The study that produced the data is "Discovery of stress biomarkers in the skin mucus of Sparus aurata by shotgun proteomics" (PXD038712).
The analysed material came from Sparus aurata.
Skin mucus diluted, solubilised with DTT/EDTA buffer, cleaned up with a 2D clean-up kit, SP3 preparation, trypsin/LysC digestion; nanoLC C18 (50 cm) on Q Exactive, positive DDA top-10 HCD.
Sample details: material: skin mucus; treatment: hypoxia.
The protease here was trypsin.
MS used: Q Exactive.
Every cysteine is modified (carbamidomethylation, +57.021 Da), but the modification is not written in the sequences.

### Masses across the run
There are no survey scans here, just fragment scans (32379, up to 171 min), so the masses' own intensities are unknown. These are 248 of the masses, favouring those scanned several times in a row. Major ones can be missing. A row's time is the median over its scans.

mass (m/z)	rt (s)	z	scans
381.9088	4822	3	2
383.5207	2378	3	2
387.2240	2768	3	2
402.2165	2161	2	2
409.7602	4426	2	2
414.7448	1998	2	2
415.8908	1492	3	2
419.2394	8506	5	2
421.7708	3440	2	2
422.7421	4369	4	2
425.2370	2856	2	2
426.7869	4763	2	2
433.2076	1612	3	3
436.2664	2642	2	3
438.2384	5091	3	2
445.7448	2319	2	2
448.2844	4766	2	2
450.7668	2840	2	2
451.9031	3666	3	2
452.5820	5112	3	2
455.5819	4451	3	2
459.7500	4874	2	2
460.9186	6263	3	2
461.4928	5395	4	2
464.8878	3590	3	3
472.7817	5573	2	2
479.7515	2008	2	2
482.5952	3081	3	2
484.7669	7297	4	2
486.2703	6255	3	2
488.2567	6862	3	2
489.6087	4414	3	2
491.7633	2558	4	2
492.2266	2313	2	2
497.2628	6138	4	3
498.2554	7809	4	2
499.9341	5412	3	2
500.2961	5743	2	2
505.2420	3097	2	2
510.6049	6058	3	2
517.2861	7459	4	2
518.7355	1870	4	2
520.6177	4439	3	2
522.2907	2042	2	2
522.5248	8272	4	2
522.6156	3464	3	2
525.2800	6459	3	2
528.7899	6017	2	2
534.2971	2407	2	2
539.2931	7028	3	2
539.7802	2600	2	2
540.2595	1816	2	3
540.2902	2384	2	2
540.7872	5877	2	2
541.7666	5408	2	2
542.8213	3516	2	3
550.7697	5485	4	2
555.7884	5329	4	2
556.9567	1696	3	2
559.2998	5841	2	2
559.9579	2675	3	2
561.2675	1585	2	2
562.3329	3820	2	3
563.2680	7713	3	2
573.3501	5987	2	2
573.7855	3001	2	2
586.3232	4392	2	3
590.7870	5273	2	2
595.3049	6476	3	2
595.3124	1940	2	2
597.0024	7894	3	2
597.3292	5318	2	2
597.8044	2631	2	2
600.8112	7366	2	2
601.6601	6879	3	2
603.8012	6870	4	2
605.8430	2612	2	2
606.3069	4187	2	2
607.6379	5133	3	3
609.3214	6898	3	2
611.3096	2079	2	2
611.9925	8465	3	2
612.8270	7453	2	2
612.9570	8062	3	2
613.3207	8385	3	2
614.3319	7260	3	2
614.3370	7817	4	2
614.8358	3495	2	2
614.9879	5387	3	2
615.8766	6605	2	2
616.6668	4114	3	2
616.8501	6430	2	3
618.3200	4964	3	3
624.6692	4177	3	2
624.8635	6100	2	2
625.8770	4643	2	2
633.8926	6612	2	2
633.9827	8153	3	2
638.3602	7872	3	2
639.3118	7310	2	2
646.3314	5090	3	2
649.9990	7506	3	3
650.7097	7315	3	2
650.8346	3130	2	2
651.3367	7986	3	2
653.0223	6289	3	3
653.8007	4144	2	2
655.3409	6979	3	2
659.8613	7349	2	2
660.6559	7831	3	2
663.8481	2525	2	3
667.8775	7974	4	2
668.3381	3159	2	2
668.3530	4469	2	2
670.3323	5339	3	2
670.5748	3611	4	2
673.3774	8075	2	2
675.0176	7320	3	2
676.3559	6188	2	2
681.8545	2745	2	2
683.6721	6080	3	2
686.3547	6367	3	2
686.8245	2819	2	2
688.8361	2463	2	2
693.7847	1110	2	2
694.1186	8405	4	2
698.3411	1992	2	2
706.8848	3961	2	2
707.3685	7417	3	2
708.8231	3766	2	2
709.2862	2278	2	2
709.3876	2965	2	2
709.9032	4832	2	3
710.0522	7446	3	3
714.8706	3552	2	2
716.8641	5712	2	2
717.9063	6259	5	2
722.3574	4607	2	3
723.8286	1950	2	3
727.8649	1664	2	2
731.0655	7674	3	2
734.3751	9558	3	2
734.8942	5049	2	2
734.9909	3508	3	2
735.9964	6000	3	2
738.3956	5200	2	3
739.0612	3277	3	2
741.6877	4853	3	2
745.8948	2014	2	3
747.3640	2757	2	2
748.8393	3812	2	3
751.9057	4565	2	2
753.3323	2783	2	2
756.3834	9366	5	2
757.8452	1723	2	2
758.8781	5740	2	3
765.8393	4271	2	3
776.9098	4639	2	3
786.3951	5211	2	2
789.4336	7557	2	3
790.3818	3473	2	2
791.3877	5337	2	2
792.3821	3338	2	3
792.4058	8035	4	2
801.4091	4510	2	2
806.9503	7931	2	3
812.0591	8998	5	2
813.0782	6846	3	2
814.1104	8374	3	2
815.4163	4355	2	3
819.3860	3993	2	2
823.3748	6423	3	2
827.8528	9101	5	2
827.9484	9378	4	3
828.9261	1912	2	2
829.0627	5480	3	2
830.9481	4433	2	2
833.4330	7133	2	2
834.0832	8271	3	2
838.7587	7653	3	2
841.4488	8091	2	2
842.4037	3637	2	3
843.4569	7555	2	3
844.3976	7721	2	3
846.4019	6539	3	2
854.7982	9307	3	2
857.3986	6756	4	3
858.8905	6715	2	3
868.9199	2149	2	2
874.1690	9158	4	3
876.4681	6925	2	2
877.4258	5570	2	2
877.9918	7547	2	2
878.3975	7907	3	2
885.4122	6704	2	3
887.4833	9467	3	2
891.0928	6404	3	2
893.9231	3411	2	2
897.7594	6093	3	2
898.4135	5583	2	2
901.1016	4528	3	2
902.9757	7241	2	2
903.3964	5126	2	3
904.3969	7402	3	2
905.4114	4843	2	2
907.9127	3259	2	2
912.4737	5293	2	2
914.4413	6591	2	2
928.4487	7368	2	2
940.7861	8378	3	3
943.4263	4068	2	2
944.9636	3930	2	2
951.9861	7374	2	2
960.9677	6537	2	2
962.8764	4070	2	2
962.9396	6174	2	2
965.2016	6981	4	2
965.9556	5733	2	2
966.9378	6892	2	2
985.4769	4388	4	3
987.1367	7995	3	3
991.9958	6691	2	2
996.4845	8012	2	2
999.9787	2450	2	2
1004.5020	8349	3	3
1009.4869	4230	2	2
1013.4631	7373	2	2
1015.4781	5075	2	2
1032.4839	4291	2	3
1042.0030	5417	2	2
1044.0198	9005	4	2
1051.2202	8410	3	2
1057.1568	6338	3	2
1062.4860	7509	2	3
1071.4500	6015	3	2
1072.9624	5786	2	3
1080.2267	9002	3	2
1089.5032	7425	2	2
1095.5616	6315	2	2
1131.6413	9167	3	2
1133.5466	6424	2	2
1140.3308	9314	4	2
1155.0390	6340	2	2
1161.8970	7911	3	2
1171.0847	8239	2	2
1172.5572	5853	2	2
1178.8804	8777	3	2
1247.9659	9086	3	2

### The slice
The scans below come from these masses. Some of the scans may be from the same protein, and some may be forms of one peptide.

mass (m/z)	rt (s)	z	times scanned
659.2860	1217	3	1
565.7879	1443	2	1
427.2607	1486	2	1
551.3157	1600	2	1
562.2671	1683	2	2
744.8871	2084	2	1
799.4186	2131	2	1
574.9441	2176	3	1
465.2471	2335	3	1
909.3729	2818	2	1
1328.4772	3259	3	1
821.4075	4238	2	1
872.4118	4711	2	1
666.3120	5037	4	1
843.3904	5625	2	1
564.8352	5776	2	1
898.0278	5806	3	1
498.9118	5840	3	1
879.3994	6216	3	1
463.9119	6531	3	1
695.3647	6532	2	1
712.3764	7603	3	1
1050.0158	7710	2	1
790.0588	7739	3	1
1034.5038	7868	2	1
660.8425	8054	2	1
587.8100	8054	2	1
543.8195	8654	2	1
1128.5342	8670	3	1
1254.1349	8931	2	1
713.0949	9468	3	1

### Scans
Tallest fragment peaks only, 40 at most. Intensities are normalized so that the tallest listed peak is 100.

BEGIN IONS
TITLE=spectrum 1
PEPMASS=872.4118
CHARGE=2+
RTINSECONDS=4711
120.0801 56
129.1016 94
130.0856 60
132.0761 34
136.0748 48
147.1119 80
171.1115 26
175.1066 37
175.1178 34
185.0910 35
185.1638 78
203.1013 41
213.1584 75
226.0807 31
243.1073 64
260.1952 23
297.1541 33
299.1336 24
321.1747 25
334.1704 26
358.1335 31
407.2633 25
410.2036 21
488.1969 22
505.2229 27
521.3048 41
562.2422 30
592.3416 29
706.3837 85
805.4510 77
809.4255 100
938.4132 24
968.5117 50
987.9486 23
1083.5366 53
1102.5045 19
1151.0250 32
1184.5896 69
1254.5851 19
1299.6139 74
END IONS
Rank 1: TTNQDTDYVNANFIK (99%)
Peak assignments:
imm. F	120.0801
y1-H2O	129.1016
y1-NH3	130.0856
imm. Y	136.0748
y1	147.1119
a2	175.1066
b2-H2O	185.0910
b2	203.1013
int NQ	243.1073
y2	260.1952
b3-H2O	299.1336
int NQD	358.1335
y3	407.2633
y4	521.3048
y5	592.3416
y6	706.3837
y7	805.4510
y8	968.5117
y9	1083.5366
y10	1184.5896
y11	1299.6139

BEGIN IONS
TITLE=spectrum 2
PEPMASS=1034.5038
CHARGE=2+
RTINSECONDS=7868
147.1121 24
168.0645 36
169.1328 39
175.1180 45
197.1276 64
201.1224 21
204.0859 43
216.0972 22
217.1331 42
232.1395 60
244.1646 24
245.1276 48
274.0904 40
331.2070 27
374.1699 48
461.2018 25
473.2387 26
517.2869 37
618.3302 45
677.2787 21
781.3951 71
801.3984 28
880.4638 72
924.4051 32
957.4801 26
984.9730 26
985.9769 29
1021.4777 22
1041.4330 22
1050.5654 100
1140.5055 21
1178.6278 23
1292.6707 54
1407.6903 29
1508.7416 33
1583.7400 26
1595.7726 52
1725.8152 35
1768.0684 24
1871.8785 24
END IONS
Rank 1: VPFESTDNQGIVYTWVGR (90%)
Peak assignments:
a2	169.1328
y1	175.1180
b2	197.1276
int PF-CO	217.1331
y2	232.1395
int PF	245.1276
y3	331.2070
int PFE	374.1699
int PFES	461.2018
b4	473.2387
y4	517.2869
y5	618.3302
int PFESTD	677.2787
y6	781.3951
y7	880.4638
y17 2+	984.9730
y9	1050.5654
y10	1178.6278
y11	1292.6707
y12	1407.6903
y13	1508.7416
y14	1595.7726
y16	1871.8785

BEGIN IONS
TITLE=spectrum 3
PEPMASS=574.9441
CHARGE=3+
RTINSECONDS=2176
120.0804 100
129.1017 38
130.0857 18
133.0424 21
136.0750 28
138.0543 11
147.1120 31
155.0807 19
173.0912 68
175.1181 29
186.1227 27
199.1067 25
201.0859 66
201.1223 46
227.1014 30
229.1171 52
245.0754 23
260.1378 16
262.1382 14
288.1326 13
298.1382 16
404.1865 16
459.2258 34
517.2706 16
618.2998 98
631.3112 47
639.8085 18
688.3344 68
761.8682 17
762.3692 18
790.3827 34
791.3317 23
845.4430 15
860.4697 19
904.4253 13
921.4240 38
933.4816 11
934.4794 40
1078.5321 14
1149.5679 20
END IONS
Rank 1: AEFPEAGSTSKNELDK (99%)
Peak assignments:
imm. F	120.0804
y1-H2O	129.1017
y1-NH3	130.0857
y1	147.1120
a2	173.0912
int PE-CO	199.1067
b2	201.0859
int LD-CO	201.1223
int PE	227.1014
int LD	229.1171
y2	262.1382
int PEA	298.1382
y8-NH3 2+	459.2258
y5	618.2998
y12 2+	639.8085
y13 2+	688.3344
y14 2+	761.8682
y14 2+ isotope	762.3692
y8	934.4794
y10	1078.5321
y11	1149.5679
Likely co-fragmented peptide: EDLCNLNDR (2+, m/z 574.75): y1 175.1181, b2 245.0754, y3 404.1865, y4 517.2706, y5 631.3112, y7 904.4253

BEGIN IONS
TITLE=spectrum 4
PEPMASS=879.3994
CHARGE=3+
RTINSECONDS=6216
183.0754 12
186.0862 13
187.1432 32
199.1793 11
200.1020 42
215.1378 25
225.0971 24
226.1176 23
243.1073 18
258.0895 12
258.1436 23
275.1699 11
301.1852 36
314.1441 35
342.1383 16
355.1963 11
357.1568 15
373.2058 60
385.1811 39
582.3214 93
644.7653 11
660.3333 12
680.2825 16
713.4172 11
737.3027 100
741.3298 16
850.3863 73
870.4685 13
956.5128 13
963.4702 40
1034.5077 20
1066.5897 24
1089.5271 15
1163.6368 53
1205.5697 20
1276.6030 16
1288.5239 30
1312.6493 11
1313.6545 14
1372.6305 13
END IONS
Rank 1: unidentified

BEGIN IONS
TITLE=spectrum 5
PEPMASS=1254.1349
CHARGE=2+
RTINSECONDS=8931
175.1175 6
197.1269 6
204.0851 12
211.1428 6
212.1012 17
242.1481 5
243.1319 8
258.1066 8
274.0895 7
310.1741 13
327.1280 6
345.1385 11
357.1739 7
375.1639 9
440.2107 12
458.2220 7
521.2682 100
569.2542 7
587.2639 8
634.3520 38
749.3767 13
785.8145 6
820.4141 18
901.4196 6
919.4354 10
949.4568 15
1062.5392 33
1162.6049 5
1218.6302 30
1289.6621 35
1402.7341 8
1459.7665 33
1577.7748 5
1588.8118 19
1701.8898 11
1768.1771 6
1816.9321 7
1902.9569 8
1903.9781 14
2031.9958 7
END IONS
Rank 1: STSSLESNLEGLAGVLEADLPNYK (99%)
Peak assignments:
int LP	211.1428
int PN	212.1012
int GLA	242.1481
int LE	243.1319
b3-H2O	258.1066
y2	310.1741
b4-H2O	345.1385
int NLE	357.1739
int PNY	375.1639
int DLPN	440.2107
b5-H2O	458.2220
y4	521.2682
b6-H2O	587.2639
y5	634.3520
y6	749.3767
y7	820.4141
b9-H2O	901.4196
b9	919.4354
y8	949.4568
y9	1062.5392
y11	1218.6302
y12	1289.6621
y14	1459.7665
y15	1588.8118
y16	1701.8898
y18	1902.9569
y19	2031.9958

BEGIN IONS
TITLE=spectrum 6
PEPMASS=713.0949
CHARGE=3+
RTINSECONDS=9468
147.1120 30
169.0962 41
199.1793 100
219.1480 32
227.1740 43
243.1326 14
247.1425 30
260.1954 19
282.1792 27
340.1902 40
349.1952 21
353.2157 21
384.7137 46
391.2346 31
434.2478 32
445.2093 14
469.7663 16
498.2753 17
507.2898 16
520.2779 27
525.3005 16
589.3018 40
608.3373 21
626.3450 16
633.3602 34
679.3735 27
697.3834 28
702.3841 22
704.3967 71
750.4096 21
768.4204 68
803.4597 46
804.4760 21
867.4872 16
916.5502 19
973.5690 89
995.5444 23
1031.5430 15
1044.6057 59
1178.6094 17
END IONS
Rank 1: IIPAIATATAAVAGLVALEMIK (99%)
Peak assignments:
y1	147.1120
int PA	169.0962
a2	199.1793
b2	227.1740
int LE	243.1326
y2	260.1954
int IPA	282.1792
int PAIA	353.2157
y3	391.2346
int ALEM	445.2093
y4	520.2779
int PAIATA	525.3005
y5	633.3602
y6	704.3967
y7	803.4597
y8	916.5502
y9	973.5690
y10	1044.6057

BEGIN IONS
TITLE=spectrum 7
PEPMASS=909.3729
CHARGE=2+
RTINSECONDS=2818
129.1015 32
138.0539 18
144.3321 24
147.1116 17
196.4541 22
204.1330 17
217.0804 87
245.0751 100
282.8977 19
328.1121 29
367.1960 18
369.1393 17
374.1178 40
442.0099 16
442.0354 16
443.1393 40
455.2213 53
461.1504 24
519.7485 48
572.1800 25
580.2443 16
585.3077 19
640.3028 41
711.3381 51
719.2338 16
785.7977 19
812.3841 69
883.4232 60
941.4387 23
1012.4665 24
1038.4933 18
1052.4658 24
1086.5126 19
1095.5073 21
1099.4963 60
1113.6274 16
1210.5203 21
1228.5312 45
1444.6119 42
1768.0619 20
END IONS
Rank 1: DEESEESEATAGQHGEL (99%)
Peak assignments:
a2	217.0804
b2	245.0751
b3	374.1178
b4-H2O	443.1393
y4	455.2213
b4	461.1504
b5-H2O	572.1800
y6	640.3028
y7	711.3381
b6	719.2338
y8	812.3841
y9	883.4232
y10	1012.4665
y11	1099.4963
y12-H2O	1210.5203
y12	1228.5312
y14	1444.6119

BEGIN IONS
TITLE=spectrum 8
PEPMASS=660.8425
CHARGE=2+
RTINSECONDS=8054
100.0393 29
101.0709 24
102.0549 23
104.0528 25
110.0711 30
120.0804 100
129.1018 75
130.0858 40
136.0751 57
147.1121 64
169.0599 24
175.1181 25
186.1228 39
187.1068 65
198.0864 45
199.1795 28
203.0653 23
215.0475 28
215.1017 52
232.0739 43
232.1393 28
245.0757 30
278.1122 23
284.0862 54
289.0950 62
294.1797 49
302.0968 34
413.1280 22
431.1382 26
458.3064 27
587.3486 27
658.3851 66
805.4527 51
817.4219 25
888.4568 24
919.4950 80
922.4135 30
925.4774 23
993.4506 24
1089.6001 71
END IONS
Rank 1: ACGLNFAELLGR (99%)
Peak assignments:
imm. E	102.0549
imm. F	120.0804
y1	175.1181
b2	232.0739
y2	232.1393
b3	289.0950
y4	458.3064
y5	587.3486
y6	658.3851
y7	805.4527
y8	919.4950
y10	1089.6001

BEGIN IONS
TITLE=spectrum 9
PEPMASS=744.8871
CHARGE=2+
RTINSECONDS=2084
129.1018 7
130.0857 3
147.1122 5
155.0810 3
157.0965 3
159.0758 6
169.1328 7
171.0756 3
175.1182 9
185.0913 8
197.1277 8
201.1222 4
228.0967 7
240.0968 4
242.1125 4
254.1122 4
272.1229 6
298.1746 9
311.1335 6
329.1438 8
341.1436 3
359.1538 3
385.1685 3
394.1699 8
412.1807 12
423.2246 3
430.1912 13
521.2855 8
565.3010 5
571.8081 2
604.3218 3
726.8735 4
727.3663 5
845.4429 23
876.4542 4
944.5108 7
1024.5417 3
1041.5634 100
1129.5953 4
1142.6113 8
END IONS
Rank 1: ASSTTPVTPSSNLAR (90%)
Peak assignments:
int PS-CO	157.0965
b2	159.0758
int PV-CO	169.1328
y1	175.1182
int PS	185.0913
int PV	197.1277
int VT	201.1222
b3-H2O	228.0967
int PSS-H2O	254.1122
int PSS	272.1229
int TPV	298.1746
b4-H2O	329.1438
y8 2+	423.2246
b5-H2O	430.1912
y10 2+	521.2855
y11 2+	571.8081
y8	845.4429
y9	944.5108
y10-NH3	1024.5417
y10	1041.5634
y11	1142.6113

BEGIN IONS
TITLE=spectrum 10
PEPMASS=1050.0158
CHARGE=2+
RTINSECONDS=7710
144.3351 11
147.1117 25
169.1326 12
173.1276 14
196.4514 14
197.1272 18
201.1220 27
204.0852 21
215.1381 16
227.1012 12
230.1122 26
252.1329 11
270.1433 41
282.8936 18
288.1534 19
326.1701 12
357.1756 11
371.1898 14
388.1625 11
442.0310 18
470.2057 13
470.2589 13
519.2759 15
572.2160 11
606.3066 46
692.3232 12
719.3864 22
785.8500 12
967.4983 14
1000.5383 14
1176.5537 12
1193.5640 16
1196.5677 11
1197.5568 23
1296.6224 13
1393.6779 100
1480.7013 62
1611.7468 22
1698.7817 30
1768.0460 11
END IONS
Rank 1: VTSLSMSPVDDTFISGSLDK (99%)
Peak assignments:
y1	147.1117
int PV-CO	169.1326
a2	173.1276
int PV	197.1272
b2	201.1220
b3-H2O	270.1433
b3	288.1534
b5-H2O	470.2589
y5	519.2759
y6	606.3066
y7	719.3864
y9	967.4983
y11	1197.5568
y12	1296.6224
y13	1393.6779
y14	1480.7013
y15	1611.7468
y16	1698.7817

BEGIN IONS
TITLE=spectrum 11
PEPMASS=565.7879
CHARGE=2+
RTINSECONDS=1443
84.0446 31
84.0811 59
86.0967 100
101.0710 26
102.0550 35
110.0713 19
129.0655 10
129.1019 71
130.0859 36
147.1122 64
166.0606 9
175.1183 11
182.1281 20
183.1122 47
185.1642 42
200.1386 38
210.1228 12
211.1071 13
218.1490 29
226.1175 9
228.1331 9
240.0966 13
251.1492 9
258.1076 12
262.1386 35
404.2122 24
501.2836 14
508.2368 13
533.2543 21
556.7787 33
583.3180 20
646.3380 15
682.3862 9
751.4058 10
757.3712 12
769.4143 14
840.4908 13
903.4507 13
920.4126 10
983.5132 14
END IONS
Rank 1: QVEQLEGEAK (99%)
Peak assignments:
imm. E-H2O	84.0446
imm. K-NH3	84.0811
imm. L/I	86.0967
a1	101.0710
imm. E	102.0550
y1-H2O	129.1019
y1-NH3	130.0859
y1	147.1122
a2	200.1386
b2-H2O	210.1228
b2-NH3	211.1071
y2	218.1490
b2	228.1331
int EQ-H2O	240.0966
int EQ	258.1076
y4	404.2122
y5	533.2543
precursor-H2O 2+	556.7787
y6	646.3380
y7-NH3	757.3712

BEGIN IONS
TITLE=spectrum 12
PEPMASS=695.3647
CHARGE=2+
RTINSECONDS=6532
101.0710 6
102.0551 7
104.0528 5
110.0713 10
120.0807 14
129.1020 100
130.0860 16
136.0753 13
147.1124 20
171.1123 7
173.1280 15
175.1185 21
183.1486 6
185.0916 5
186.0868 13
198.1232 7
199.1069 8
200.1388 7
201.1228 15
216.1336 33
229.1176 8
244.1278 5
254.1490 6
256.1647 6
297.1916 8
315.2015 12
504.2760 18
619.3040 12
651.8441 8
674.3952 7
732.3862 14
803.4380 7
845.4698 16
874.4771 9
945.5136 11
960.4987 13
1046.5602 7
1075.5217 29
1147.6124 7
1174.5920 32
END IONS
Rank 1: SKVDDLLDSLER (99%)
Peak assignments:
imm. E	102.0551
int SL-CO	173.1280
y1	175.1185
b2-H2O	198.1232
b2-NH3	199.1069
int SL	201.1228
b2	216.1336
int DL	229.1176
b3-H2O	297.1916
b3	315.2015
y4	504.2760
y5	619.3040
y11 2+	651.8441
y6	732.3862
y7	845.4698
y8	960.4987
y9	1075.5217
y10	1174.5920

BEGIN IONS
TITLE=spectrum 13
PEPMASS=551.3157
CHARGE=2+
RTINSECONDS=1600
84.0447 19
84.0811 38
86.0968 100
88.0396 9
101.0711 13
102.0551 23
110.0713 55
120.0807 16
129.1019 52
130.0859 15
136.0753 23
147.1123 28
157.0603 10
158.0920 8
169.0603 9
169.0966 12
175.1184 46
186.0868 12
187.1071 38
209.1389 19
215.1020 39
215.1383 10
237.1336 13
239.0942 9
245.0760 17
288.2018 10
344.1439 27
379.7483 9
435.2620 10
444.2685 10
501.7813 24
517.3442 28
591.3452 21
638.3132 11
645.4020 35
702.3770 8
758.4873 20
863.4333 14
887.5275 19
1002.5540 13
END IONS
Rank 1: VDELQTIKR (99%)
Peak assignments:
imm. E-H2O	84.0447
imm. K-NH3	84.0811
imm. L/I	86.0968
imm. D	88.0396
imm. Q	101.0711
imm. E	102.0551
y1-NH3	158.0920
y1	175.1184
a2	187.1071
b2	215.1020
int TI	215.1383
int DE	245.0760
b3	344.1439
y6 2+	379.7483
y7-H2O 2+	435.2620
y7 2+	444.2685
y8 2+	501.7813
y4	517.3442
y5	645.4020
y6	758.4873
y7	887.5275
y8	1002.5540

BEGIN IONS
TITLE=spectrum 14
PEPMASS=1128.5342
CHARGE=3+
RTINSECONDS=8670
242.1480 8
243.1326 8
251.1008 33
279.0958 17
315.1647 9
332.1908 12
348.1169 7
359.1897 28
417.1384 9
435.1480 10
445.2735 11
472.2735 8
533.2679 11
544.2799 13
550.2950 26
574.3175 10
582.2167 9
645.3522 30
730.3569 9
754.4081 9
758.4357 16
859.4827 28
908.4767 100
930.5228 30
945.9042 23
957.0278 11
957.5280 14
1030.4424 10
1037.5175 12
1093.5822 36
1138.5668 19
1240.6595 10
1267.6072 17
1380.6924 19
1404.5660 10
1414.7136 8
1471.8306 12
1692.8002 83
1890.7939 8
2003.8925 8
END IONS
Rank 1: DASTFEEDIMHGATASNLLLETEPGPANLPDK (90%)
Peak assignments:
int SNL	315.1647
y3	359.1897
y4	472.2735
int PGPANL	550.2950
y7	754.4081
y9	908.4767
b18 2+	945.9042
y10	1037.5175
y11	1138.5668
y12	1267.6072
y13	1380.6924
b13	1404.5660
b18	1890.7939
b19	2003.8925

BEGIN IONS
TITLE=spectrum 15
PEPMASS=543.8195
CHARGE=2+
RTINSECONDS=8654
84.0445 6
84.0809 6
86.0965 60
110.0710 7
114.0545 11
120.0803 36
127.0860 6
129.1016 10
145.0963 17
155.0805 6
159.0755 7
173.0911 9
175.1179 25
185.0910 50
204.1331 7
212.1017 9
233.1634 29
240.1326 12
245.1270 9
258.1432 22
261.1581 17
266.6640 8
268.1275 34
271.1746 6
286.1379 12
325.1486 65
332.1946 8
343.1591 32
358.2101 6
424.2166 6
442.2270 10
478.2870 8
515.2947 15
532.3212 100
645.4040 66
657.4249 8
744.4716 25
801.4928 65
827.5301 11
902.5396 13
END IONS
Rank 1: [Acetyl]-AATGVLPFIR (99%)
Peak assignments:
imm. L/I	86.0965
b1	114.0545
imm. F	120.0803
int AT-CO	145.0963
int AT-H2O	155.0805
int TG	159.0755
int AT	173.0911
y1	175.1179
b2	185.0910
int FI-CO	233.1634
int PF	245.1270
a3	258.1432
int FI	261.1581
b3-H2O	268.1275
y2-NH3	271.1746
b3	286.1379
b4-H2O	325.1486
b4	343.1591
int LPF	358.2101
b5-H2O	424.2166
b5	442.2270
y9-H2O 2+	478.2870
y4-NH3	515.2947
y4	532.3212
y5	645.4040
y6	744.4716
y7	801.4928
y8	902.5396

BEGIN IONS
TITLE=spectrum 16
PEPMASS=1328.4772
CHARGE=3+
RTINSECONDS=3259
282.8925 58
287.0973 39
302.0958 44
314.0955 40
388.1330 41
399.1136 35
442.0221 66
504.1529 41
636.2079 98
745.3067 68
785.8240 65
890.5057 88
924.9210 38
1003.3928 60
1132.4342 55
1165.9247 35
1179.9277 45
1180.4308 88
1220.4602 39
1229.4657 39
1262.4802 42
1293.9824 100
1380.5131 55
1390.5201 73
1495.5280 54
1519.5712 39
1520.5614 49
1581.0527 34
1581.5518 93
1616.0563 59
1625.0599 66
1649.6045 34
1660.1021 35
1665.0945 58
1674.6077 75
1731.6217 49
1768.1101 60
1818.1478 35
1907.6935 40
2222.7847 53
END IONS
Rank 1: none found

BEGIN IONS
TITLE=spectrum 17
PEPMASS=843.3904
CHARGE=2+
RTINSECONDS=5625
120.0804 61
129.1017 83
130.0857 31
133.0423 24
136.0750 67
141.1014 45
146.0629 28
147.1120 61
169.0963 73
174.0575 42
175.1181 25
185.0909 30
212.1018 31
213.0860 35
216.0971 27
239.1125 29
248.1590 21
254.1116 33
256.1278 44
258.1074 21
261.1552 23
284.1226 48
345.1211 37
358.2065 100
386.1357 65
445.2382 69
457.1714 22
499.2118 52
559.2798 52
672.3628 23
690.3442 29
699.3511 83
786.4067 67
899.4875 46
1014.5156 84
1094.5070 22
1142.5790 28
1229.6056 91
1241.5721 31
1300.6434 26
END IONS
Rank 1: [Acetyl]-MDPASQDINLNSPNK (99%)
Peak assignments:
y1-H2O	129.1017
y1-NH3	130.0857
int PA-CO	141.1014
a1	146.0629
y1	147.1120
int PA	169.0963
b1	174.0575
int SP	185.0909
int PN	212.1018
int DP	213.0860
int SQ	216.0971
int PAS	256.1278
y2	261.1552
int DPA	284.1226
y3	358.2065
b3	386.1357
y4	445.2382
b4	457.1714
int PASQD	499.2118
y5	559.2798
y6	672.3628
y13-H2O 2+	690.3442
y13 2+	699.3511
y7	786.4067
y8	899.4875
y9	1014.5156
y10	1142.5790
y11	1229.6056
y12	1300.6434

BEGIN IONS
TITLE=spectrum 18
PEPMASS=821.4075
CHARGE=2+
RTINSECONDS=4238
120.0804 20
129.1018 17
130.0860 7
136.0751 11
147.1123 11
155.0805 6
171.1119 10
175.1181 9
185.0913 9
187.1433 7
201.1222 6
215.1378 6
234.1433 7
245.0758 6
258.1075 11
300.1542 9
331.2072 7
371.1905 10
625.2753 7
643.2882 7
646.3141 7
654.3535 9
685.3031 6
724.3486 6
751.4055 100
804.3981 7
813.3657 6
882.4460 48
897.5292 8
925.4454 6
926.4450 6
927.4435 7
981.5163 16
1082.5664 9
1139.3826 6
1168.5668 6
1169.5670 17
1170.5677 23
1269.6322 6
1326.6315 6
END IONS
Rank 1: TTLDETVMPPPSTPR (99%)
Peak assignments:
y1	175.1181
b2-H2O	185.0913
int TL-CO	187.1433
int TV	201.1222
int TL	215.1378
int DE	245.0758
b6-H2O	643.2882
y6	654.3535
y7	751.4055
y8	882.4460
y9	981.5163
y10	1082.5664
y12	1326.6315

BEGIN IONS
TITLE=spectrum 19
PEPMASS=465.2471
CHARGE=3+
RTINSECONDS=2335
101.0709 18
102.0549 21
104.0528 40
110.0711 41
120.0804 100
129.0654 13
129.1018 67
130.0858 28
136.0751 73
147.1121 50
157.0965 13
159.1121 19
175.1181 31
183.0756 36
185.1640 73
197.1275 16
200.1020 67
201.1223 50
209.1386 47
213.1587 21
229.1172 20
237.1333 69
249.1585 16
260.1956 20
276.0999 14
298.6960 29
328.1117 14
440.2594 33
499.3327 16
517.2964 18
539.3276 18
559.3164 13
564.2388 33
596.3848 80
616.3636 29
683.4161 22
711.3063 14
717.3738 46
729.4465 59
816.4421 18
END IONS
Rank 1: HVPDDFSPVRPK (99%)
Peak assignments:
imm. H	110.0711
imm. F	120.0804
y1-H2O	129.1018
y1-NH3	130.0858
y1	147.1121
a2	209.1386
b2	237.1333
y5 2+	298.6960
int PDD	328.1117
int SPVR	440.2594
y4	499.3327
b5	564.2388
y5	596.3848
y6	683.4161
b6	711.3063

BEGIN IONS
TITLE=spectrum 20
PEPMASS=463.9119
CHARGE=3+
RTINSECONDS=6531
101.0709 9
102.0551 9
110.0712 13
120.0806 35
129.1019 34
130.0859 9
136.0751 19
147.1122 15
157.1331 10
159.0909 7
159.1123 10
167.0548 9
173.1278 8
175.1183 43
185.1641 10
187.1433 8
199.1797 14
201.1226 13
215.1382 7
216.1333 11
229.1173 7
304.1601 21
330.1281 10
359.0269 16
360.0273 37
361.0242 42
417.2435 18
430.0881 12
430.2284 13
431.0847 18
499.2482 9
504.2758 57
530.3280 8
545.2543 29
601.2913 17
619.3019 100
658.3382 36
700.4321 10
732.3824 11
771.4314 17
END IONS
Same neutral mass as scan 12, at another charge and at about the same time. Recurring here: scan 12's b2, y1, y4, y5 and y6.
Rank 1: SKVDDLLDSLER (99%)
Peak assignments:
imm. E	102.0551
int SL-CO	173.1278
y1	175.1183
int SL	201.1226
b2	216.1333
int DL	229.1173
y2	304.1601
int VDD	330.1281
y3	417.2435
b4	430.2284
y4	504.2758
b5	545.2543
y5-H2O	601.2913
y5	619.3019
b6	658.3382
y6	732.3824

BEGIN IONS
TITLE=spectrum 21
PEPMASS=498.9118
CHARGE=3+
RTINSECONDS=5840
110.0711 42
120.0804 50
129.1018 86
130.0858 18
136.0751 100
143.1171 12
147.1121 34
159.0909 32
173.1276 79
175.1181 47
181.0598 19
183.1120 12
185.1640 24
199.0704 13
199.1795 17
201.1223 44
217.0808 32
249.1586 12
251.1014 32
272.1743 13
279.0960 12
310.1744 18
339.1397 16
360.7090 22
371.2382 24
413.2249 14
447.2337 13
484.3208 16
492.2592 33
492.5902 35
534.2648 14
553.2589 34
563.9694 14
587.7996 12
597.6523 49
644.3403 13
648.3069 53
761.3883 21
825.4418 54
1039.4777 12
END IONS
Rank 1: QDLVDYINSHYK (99%)
Peak assignments:
imm. H	110.0711
y1-H2O	129.1018
y1-NH3	130.0858
imm. Y	136.0751
y1	147.1121
y2	310.1744
int NSH	339.1397
y3	447.2337
y4	534.2648
b5-H2O	553.2589
y5	648.3069
y6	761.3883
y8	1039.4777

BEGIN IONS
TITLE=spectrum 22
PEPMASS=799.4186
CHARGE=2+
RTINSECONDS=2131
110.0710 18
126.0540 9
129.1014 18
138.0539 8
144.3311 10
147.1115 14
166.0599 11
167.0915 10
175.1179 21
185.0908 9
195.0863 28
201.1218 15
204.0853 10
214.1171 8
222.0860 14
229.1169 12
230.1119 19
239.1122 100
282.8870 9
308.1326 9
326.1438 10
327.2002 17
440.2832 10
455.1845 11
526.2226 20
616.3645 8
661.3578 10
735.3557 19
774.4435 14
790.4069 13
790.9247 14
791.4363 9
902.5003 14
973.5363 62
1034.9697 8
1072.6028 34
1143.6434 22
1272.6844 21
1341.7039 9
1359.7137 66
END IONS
Rank 1: THSEAVAQLQATSVR (99%)
Peak assignments:
imm. H	110.0710
y1	175.1179
b2	239.1122
b3-H2O	308.1326
b3	326.1438
b4	455.1845
b5	526.2226
y6	661.3578
y7	774.4435
precursor-H2O 2+	790.4069
y8	902.5003
y9	973.5363
y10	1072.6028
y11	1143.6434
y12	1272.6844
y13-H2O	1341.7039
y13	1359.7137

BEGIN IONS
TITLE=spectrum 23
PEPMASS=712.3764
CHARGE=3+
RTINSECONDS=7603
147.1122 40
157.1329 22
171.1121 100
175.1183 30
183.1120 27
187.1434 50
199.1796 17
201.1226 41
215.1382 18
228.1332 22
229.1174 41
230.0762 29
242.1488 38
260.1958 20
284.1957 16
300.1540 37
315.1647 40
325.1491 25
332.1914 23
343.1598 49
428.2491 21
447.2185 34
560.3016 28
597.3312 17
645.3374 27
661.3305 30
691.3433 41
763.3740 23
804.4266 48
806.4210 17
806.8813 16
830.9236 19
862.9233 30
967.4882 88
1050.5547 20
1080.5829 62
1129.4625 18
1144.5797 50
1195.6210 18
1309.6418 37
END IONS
Rank 1: not identified

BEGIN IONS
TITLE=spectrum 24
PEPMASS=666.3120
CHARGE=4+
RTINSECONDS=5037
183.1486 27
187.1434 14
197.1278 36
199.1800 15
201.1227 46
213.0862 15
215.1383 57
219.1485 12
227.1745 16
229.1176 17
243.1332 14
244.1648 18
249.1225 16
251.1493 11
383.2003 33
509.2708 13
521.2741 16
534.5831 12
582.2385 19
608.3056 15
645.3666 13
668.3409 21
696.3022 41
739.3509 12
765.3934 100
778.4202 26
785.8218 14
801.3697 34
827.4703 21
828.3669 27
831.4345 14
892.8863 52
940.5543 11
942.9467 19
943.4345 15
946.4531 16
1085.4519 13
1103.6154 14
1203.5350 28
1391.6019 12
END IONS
Rank 1: LTESYNSHRDPPEEEIPFCTLK (90%)
Peak assignments:
a2	187.1434
b2-H2O	197.1278
int DP	213.0862
b2	215.1383
int EI	243.1332
y6 2+	383.2003
y4	521.2741
int PPEEE	582.2385
y5	668.3409
y6	765.3934
b14 2+	828.3669
b15 2+	892.8863
b10	1203.5350

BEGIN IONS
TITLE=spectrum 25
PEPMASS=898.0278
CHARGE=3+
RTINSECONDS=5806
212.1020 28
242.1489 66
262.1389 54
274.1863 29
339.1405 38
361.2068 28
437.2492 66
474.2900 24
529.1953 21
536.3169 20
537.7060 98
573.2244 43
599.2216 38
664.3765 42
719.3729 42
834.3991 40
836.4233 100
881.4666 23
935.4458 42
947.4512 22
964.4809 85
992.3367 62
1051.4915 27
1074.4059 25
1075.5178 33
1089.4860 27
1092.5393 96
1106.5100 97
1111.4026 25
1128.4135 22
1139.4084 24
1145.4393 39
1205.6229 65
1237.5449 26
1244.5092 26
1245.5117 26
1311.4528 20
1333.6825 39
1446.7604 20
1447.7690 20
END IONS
Rank 1: SNHMEYDDFGDGSMGNTDGGMLVDK (99%)
Peak assignments:
y2	262.1389
b3	339.1405
y3	361.2068
y4	474.2900
b5	599.2216
y7	719.3729
y8	834.3991
y9	935.4458
b8	992.3367
y11-NH3	1089.4860
y11	1106.5100
b9	1139.4084
y12	1237.5449
b11	1311.4528
Likely co-fragmented peptide: TGSDNADNGGNAAVLQLQQGDQVYVR (3+, m/z 897.43): y2 274.1863, y3 437.2492, y4 536.3169, y5 664.3765, y7 836.4233, y8 964.4809, b12 1074.4059, y9 1092.5393, b13 1145.4393, y10 1205.6229, b14 1244.5092, y11 1333.6825, y12 1446.7604

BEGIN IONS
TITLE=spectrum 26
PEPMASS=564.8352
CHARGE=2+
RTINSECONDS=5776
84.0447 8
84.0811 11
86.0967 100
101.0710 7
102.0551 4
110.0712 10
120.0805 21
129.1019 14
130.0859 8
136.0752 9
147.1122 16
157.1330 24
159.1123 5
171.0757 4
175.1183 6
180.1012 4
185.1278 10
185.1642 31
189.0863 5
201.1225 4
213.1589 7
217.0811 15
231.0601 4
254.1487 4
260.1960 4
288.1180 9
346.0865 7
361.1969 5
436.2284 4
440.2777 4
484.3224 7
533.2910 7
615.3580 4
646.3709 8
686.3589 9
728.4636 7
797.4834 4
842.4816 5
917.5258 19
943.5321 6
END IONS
Rank 1: TDAIQNILLK (99%)
Peak assignments:
imm. Q-NH3	84.0447
imm. K-NH3	84.0811
imm. L/I	86.0967
imm. Q	101.0710
y1-H2O	129.1019
y1-NH3	130.0859
y1	147.1122
a2	189.0863
b2	217.0811
y2	260.1960
b3	288.1180
y6	728.4636

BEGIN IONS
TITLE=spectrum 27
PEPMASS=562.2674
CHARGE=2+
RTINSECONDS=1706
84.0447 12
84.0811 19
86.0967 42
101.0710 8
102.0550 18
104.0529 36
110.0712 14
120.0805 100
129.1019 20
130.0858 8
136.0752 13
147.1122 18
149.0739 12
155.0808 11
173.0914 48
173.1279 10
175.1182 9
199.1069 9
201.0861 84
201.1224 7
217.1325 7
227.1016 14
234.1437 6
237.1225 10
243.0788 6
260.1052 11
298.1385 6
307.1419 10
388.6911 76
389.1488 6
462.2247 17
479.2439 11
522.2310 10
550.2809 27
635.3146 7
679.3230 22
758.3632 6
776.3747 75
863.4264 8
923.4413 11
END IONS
Relative to scan 3, the neutral mass is about 599.29 Da lighter. Shared peaks include that scan's b2 and y1. Shifted by that mass, divided by the ion's charge: that scan's y10 to 479.2439 (y5 here), y11 to 550.2809 (y6 here), y13 2+ to 388.6911 (y8 2+ here), y14 2+ to 462.2247 (y9 2+ here).
Rank 1: AEFPEAGSTSK (99%)
Peak assignments:
imm. E-H2O	84.0447
imm. K-NH3	84.0811
imm. E	102.0550
imm. F	120.0805
y1-H2O	129.1019
y1-NH3	130.0858
y1	147.1122
a2	173.0914
int PE-CO	199.1069
b2	201.0861
int PE	227.1016
y2	234.1437
int PEA	298.1385
y8 2+	388.6911
y9 2+	462.2247
y5	479.2439
y6	550.2809
y7	679.3230
y8-H2O	758.3632
y8	776.3747
y9	923.4413

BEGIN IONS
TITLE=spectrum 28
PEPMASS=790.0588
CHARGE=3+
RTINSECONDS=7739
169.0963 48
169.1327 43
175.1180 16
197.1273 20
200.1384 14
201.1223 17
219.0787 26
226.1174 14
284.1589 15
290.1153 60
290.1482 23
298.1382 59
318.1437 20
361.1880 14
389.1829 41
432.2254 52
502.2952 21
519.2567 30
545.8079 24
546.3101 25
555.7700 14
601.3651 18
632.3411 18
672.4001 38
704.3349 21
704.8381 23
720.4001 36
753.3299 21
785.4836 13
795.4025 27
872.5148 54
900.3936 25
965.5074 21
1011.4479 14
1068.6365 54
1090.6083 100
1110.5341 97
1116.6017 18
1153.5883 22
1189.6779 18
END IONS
Rank 1: YEDESASSLPGYPVSIAVGNAIK with an M+1 precursor (90%)
Peak assignments:
y5	502.2952
y6	601.3651
y7	672.4001
y8	785.4836
y9	872.5148
y11	1068.6365

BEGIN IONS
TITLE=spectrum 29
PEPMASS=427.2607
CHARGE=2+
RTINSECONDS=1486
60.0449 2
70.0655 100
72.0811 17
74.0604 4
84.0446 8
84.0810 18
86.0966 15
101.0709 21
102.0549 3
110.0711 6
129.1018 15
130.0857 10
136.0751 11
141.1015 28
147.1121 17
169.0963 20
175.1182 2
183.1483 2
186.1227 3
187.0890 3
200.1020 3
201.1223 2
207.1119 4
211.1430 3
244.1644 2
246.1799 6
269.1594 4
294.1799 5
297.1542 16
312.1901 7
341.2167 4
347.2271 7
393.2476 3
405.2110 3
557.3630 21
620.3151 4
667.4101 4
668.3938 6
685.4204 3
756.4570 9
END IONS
Rank 1: PAQPLTVK (85%); else another sequence or form (15%)
Peak assignments:
imm. P	70.0655
imm. V	72.0811
imm. T	74.0604
imm. Q-NH3	84.0446
imm. K-NH3	84.0810
imm. L/I	86.0966
imm. Q	101.0709
y1-H2O	129.1018
y1-NH3	130.0857
a2	141.1015
y1	147.1121
b2	169.0963
int PL-CO	183.1483
int AQ	200.1020
int TV	201.1223
int PL	211.1430
y2	246.1799
a3	269.1594
int PLT-H2O	294.1799
b3	297.1542
int PLT	312.1901
y3	347.2271
y5	557.3630
y6-H2O	667.4101
y6-NH3	668.3938
y6	685.4204
y7	756.4570

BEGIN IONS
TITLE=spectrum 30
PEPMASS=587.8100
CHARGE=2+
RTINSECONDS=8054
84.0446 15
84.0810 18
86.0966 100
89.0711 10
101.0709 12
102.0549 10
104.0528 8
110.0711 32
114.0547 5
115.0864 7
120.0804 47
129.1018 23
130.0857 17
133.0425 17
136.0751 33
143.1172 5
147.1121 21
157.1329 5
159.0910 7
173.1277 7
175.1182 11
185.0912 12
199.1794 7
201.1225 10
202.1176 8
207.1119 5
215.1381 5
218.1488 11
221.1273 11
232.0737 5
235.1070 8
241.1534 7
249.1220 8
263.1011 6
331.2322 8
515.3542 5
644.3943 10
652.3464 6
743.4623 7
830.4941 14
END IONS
Rank 1: [Acetyl]-AACSVEALLAK (99%)
Peak assignments:
imm. E-H2O	84.0446
imm. K-NH3	84.0810
imm. L/I	86.0966
imm. E	102.0549
b1	114.0547
y1-H2O	129.1018
y1-NH3	130.0857
imm. C(cam)	133.0425
y1	147.1121
b2	185.0912
y2-NH3	201.1225
y2	218.1488
y3	331.2322
y5	515.3542
y6	644.3943
y7	743.4623
y8	830.4941

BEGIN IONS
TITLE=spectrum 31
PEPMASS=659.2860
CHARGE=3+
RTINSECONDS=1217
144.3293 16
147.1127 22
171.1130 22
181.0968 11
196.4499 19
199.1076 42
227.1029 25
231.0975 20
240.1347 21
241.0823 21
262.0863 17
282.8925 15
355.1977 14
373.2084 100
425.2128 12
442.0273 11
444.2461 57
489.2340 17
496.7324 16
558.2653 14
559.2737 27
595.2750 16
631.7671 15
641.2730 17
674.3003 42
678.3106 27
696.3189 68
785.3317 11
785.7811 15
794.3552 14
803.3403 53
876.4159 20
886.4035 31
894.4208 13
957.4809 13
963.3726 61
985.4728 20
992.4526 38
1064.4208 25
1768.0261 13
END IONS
Rank 1: EEEKPTPTTCEDDAPEK (99%)
Peak assignments:
y1	147.1127
int PT-CO	171.1130
int PT-H2O	181.0968
int PT	199.1076
int PE	227.1029
a2	231.0975
b2-H2O	241.0823
int TC	262.0863
y3-H2O	355.1977
y3	373.2084
y4	444.2461
y5	559.2737
b5-H2O	595.2750
y11 2+	631.7671
y6	674.3003
b6-H2O	696.3189
y7-H2O	785.3317
b7-NH3	794.3552
y7	803.3403
b8-H2O	894.4208
y8	963.3726
y9	1064.4208

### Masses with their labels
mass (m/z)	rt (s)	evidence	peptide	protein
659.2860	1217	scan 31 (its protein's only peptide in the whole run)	EEEKPTPTTCEDDAPEK	DNAJC21 (rests on one peptide)
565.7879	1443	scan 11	QVEQLEGEAK	GOLGA3
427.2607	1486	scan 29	PAQPLTVK	-
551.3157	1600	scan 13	VDELQTIKR	Heterogeneous nuclear ribonucleoprotein C (A0A671WNG3)
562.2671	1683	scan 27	AEFPEAGSTSK	Protein S100-G-like (A0A671W8K6)
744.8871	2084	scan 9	ASSTTPVTPSSNLAR	CLIP1
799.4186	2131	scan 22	THSEAVAQLQATSVR	CLIP1
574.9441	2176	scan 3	AEFPEAGSTSKNELDK	Protein S100-G-like (A0A671W8K6)
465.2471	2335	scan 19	HVPDDFSPVRPK	FLII
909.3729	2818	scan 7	DEESEESEATAGQHGEL	CRELD2
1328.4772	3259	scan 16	no label	-
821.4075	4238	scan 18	TTLDETVMPPPSTPR	RAD21
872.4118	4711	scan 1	TTNQDTDYVNANFIK	ptpn12
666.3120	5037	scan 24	LTESYNSHRDPPEEEIPFCTLK	UBA6
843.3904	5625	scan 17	[Acetyl]-MDPASQDINLNSPNK	TPD52L2
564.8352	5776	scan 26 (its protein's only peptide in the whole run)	TDAIQNILLK	bpifcl (rests on one peptide)
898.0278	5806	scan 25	SNHMEYDDFGDGSMGNTDGGMLVDK	RAD21
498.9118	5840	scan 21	QDLVDYINSHYK	UQCRC1
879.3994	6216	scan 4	no label	-
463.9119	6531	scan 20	SKVDDLLDSLER	Heterogeneous nuclear ribonucleoprotein C (A0A671WNG3)
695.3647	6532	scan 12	SKVDDLLDSLER	Heterogeneous nuclear ribonucleoprotein C (A0A671WNG3)
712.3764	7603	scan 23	no label	-
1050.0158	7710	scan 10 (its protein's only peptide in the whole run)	VTSLSMSPVDDTFISGSLDK	WDR82 (rests on one peptide)
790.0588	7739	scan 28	YEDESASSLPGYPVSIAVGNAIK with an M+1 precursor	NCBP1
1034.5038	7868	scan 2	VPFESTDNQGIVYTWVGR	FLII
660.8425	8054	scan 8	ACGLNFAELLGR	VAT1
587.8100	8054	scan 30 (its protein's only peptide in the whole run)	[Acetyl]-AACSVEALLAK	RRS1 (rests on one peptide)
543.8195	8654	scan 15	[Acetyl]-AATGVLPFIR	FLII
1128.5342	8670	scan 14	DASTFEEDIMHGATASNLLLETEPGPANLPDK	RAD21
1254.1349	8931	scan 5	STSSLESNLEGLAGVLEADLPNYK	NCBP1
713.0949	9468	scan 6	IIPAIATATAAVAGLVALEMIK	UBA6

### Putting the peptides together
- Scans 2, 15 and 19: 3 peptides of Protein flightless-1 homolog (FLII, A0A671WMV3). These scans cover residues 2-11, 776-787 and 1161-1178 of its 1340 residues.
- Scans 3 and 27: 2 peptides of Protein S100-G-like (LOC115566665, A0A671W8K6). These scans cover residues 62-77 of its 109 residues.
- Scans 5 and 28: 2 peptides of Nuclear cap binding protein subunit 1 (NCBP1, A0A671UH97). These scans cover residues 42-65 and 487-509 of its 795 residues.
- Scans 6 and 24: 2 peptides of Ubiquitin-like modifier-activating enzyme 6 (UBA6, A0A671UDF8). These scans cover residues 572-593 and 857-878 of its 1021 residues.
- Scans 9 and 22: 2 peptides of CAP-Gly domain containing linker protein 1 (CLIP1, A0A671VVG4). These scans cover residues 172-186 and 563-577 of its 2240 residues.
- Scans 12, 13 and 20: 2 peptides of Heterogeneous nuclear ribonucleoprotein C (LOC115572462, A0A671WNG3). These scans cover residues 192-200 and 207-218 of its 327 residues.
- Scans 14, 18 and 25: 3 peptides of RAD21 cohesin complex component a (RAD21, A0A671X6B4). These scans cover residues 173-229 and 457-471 of its 639 residues.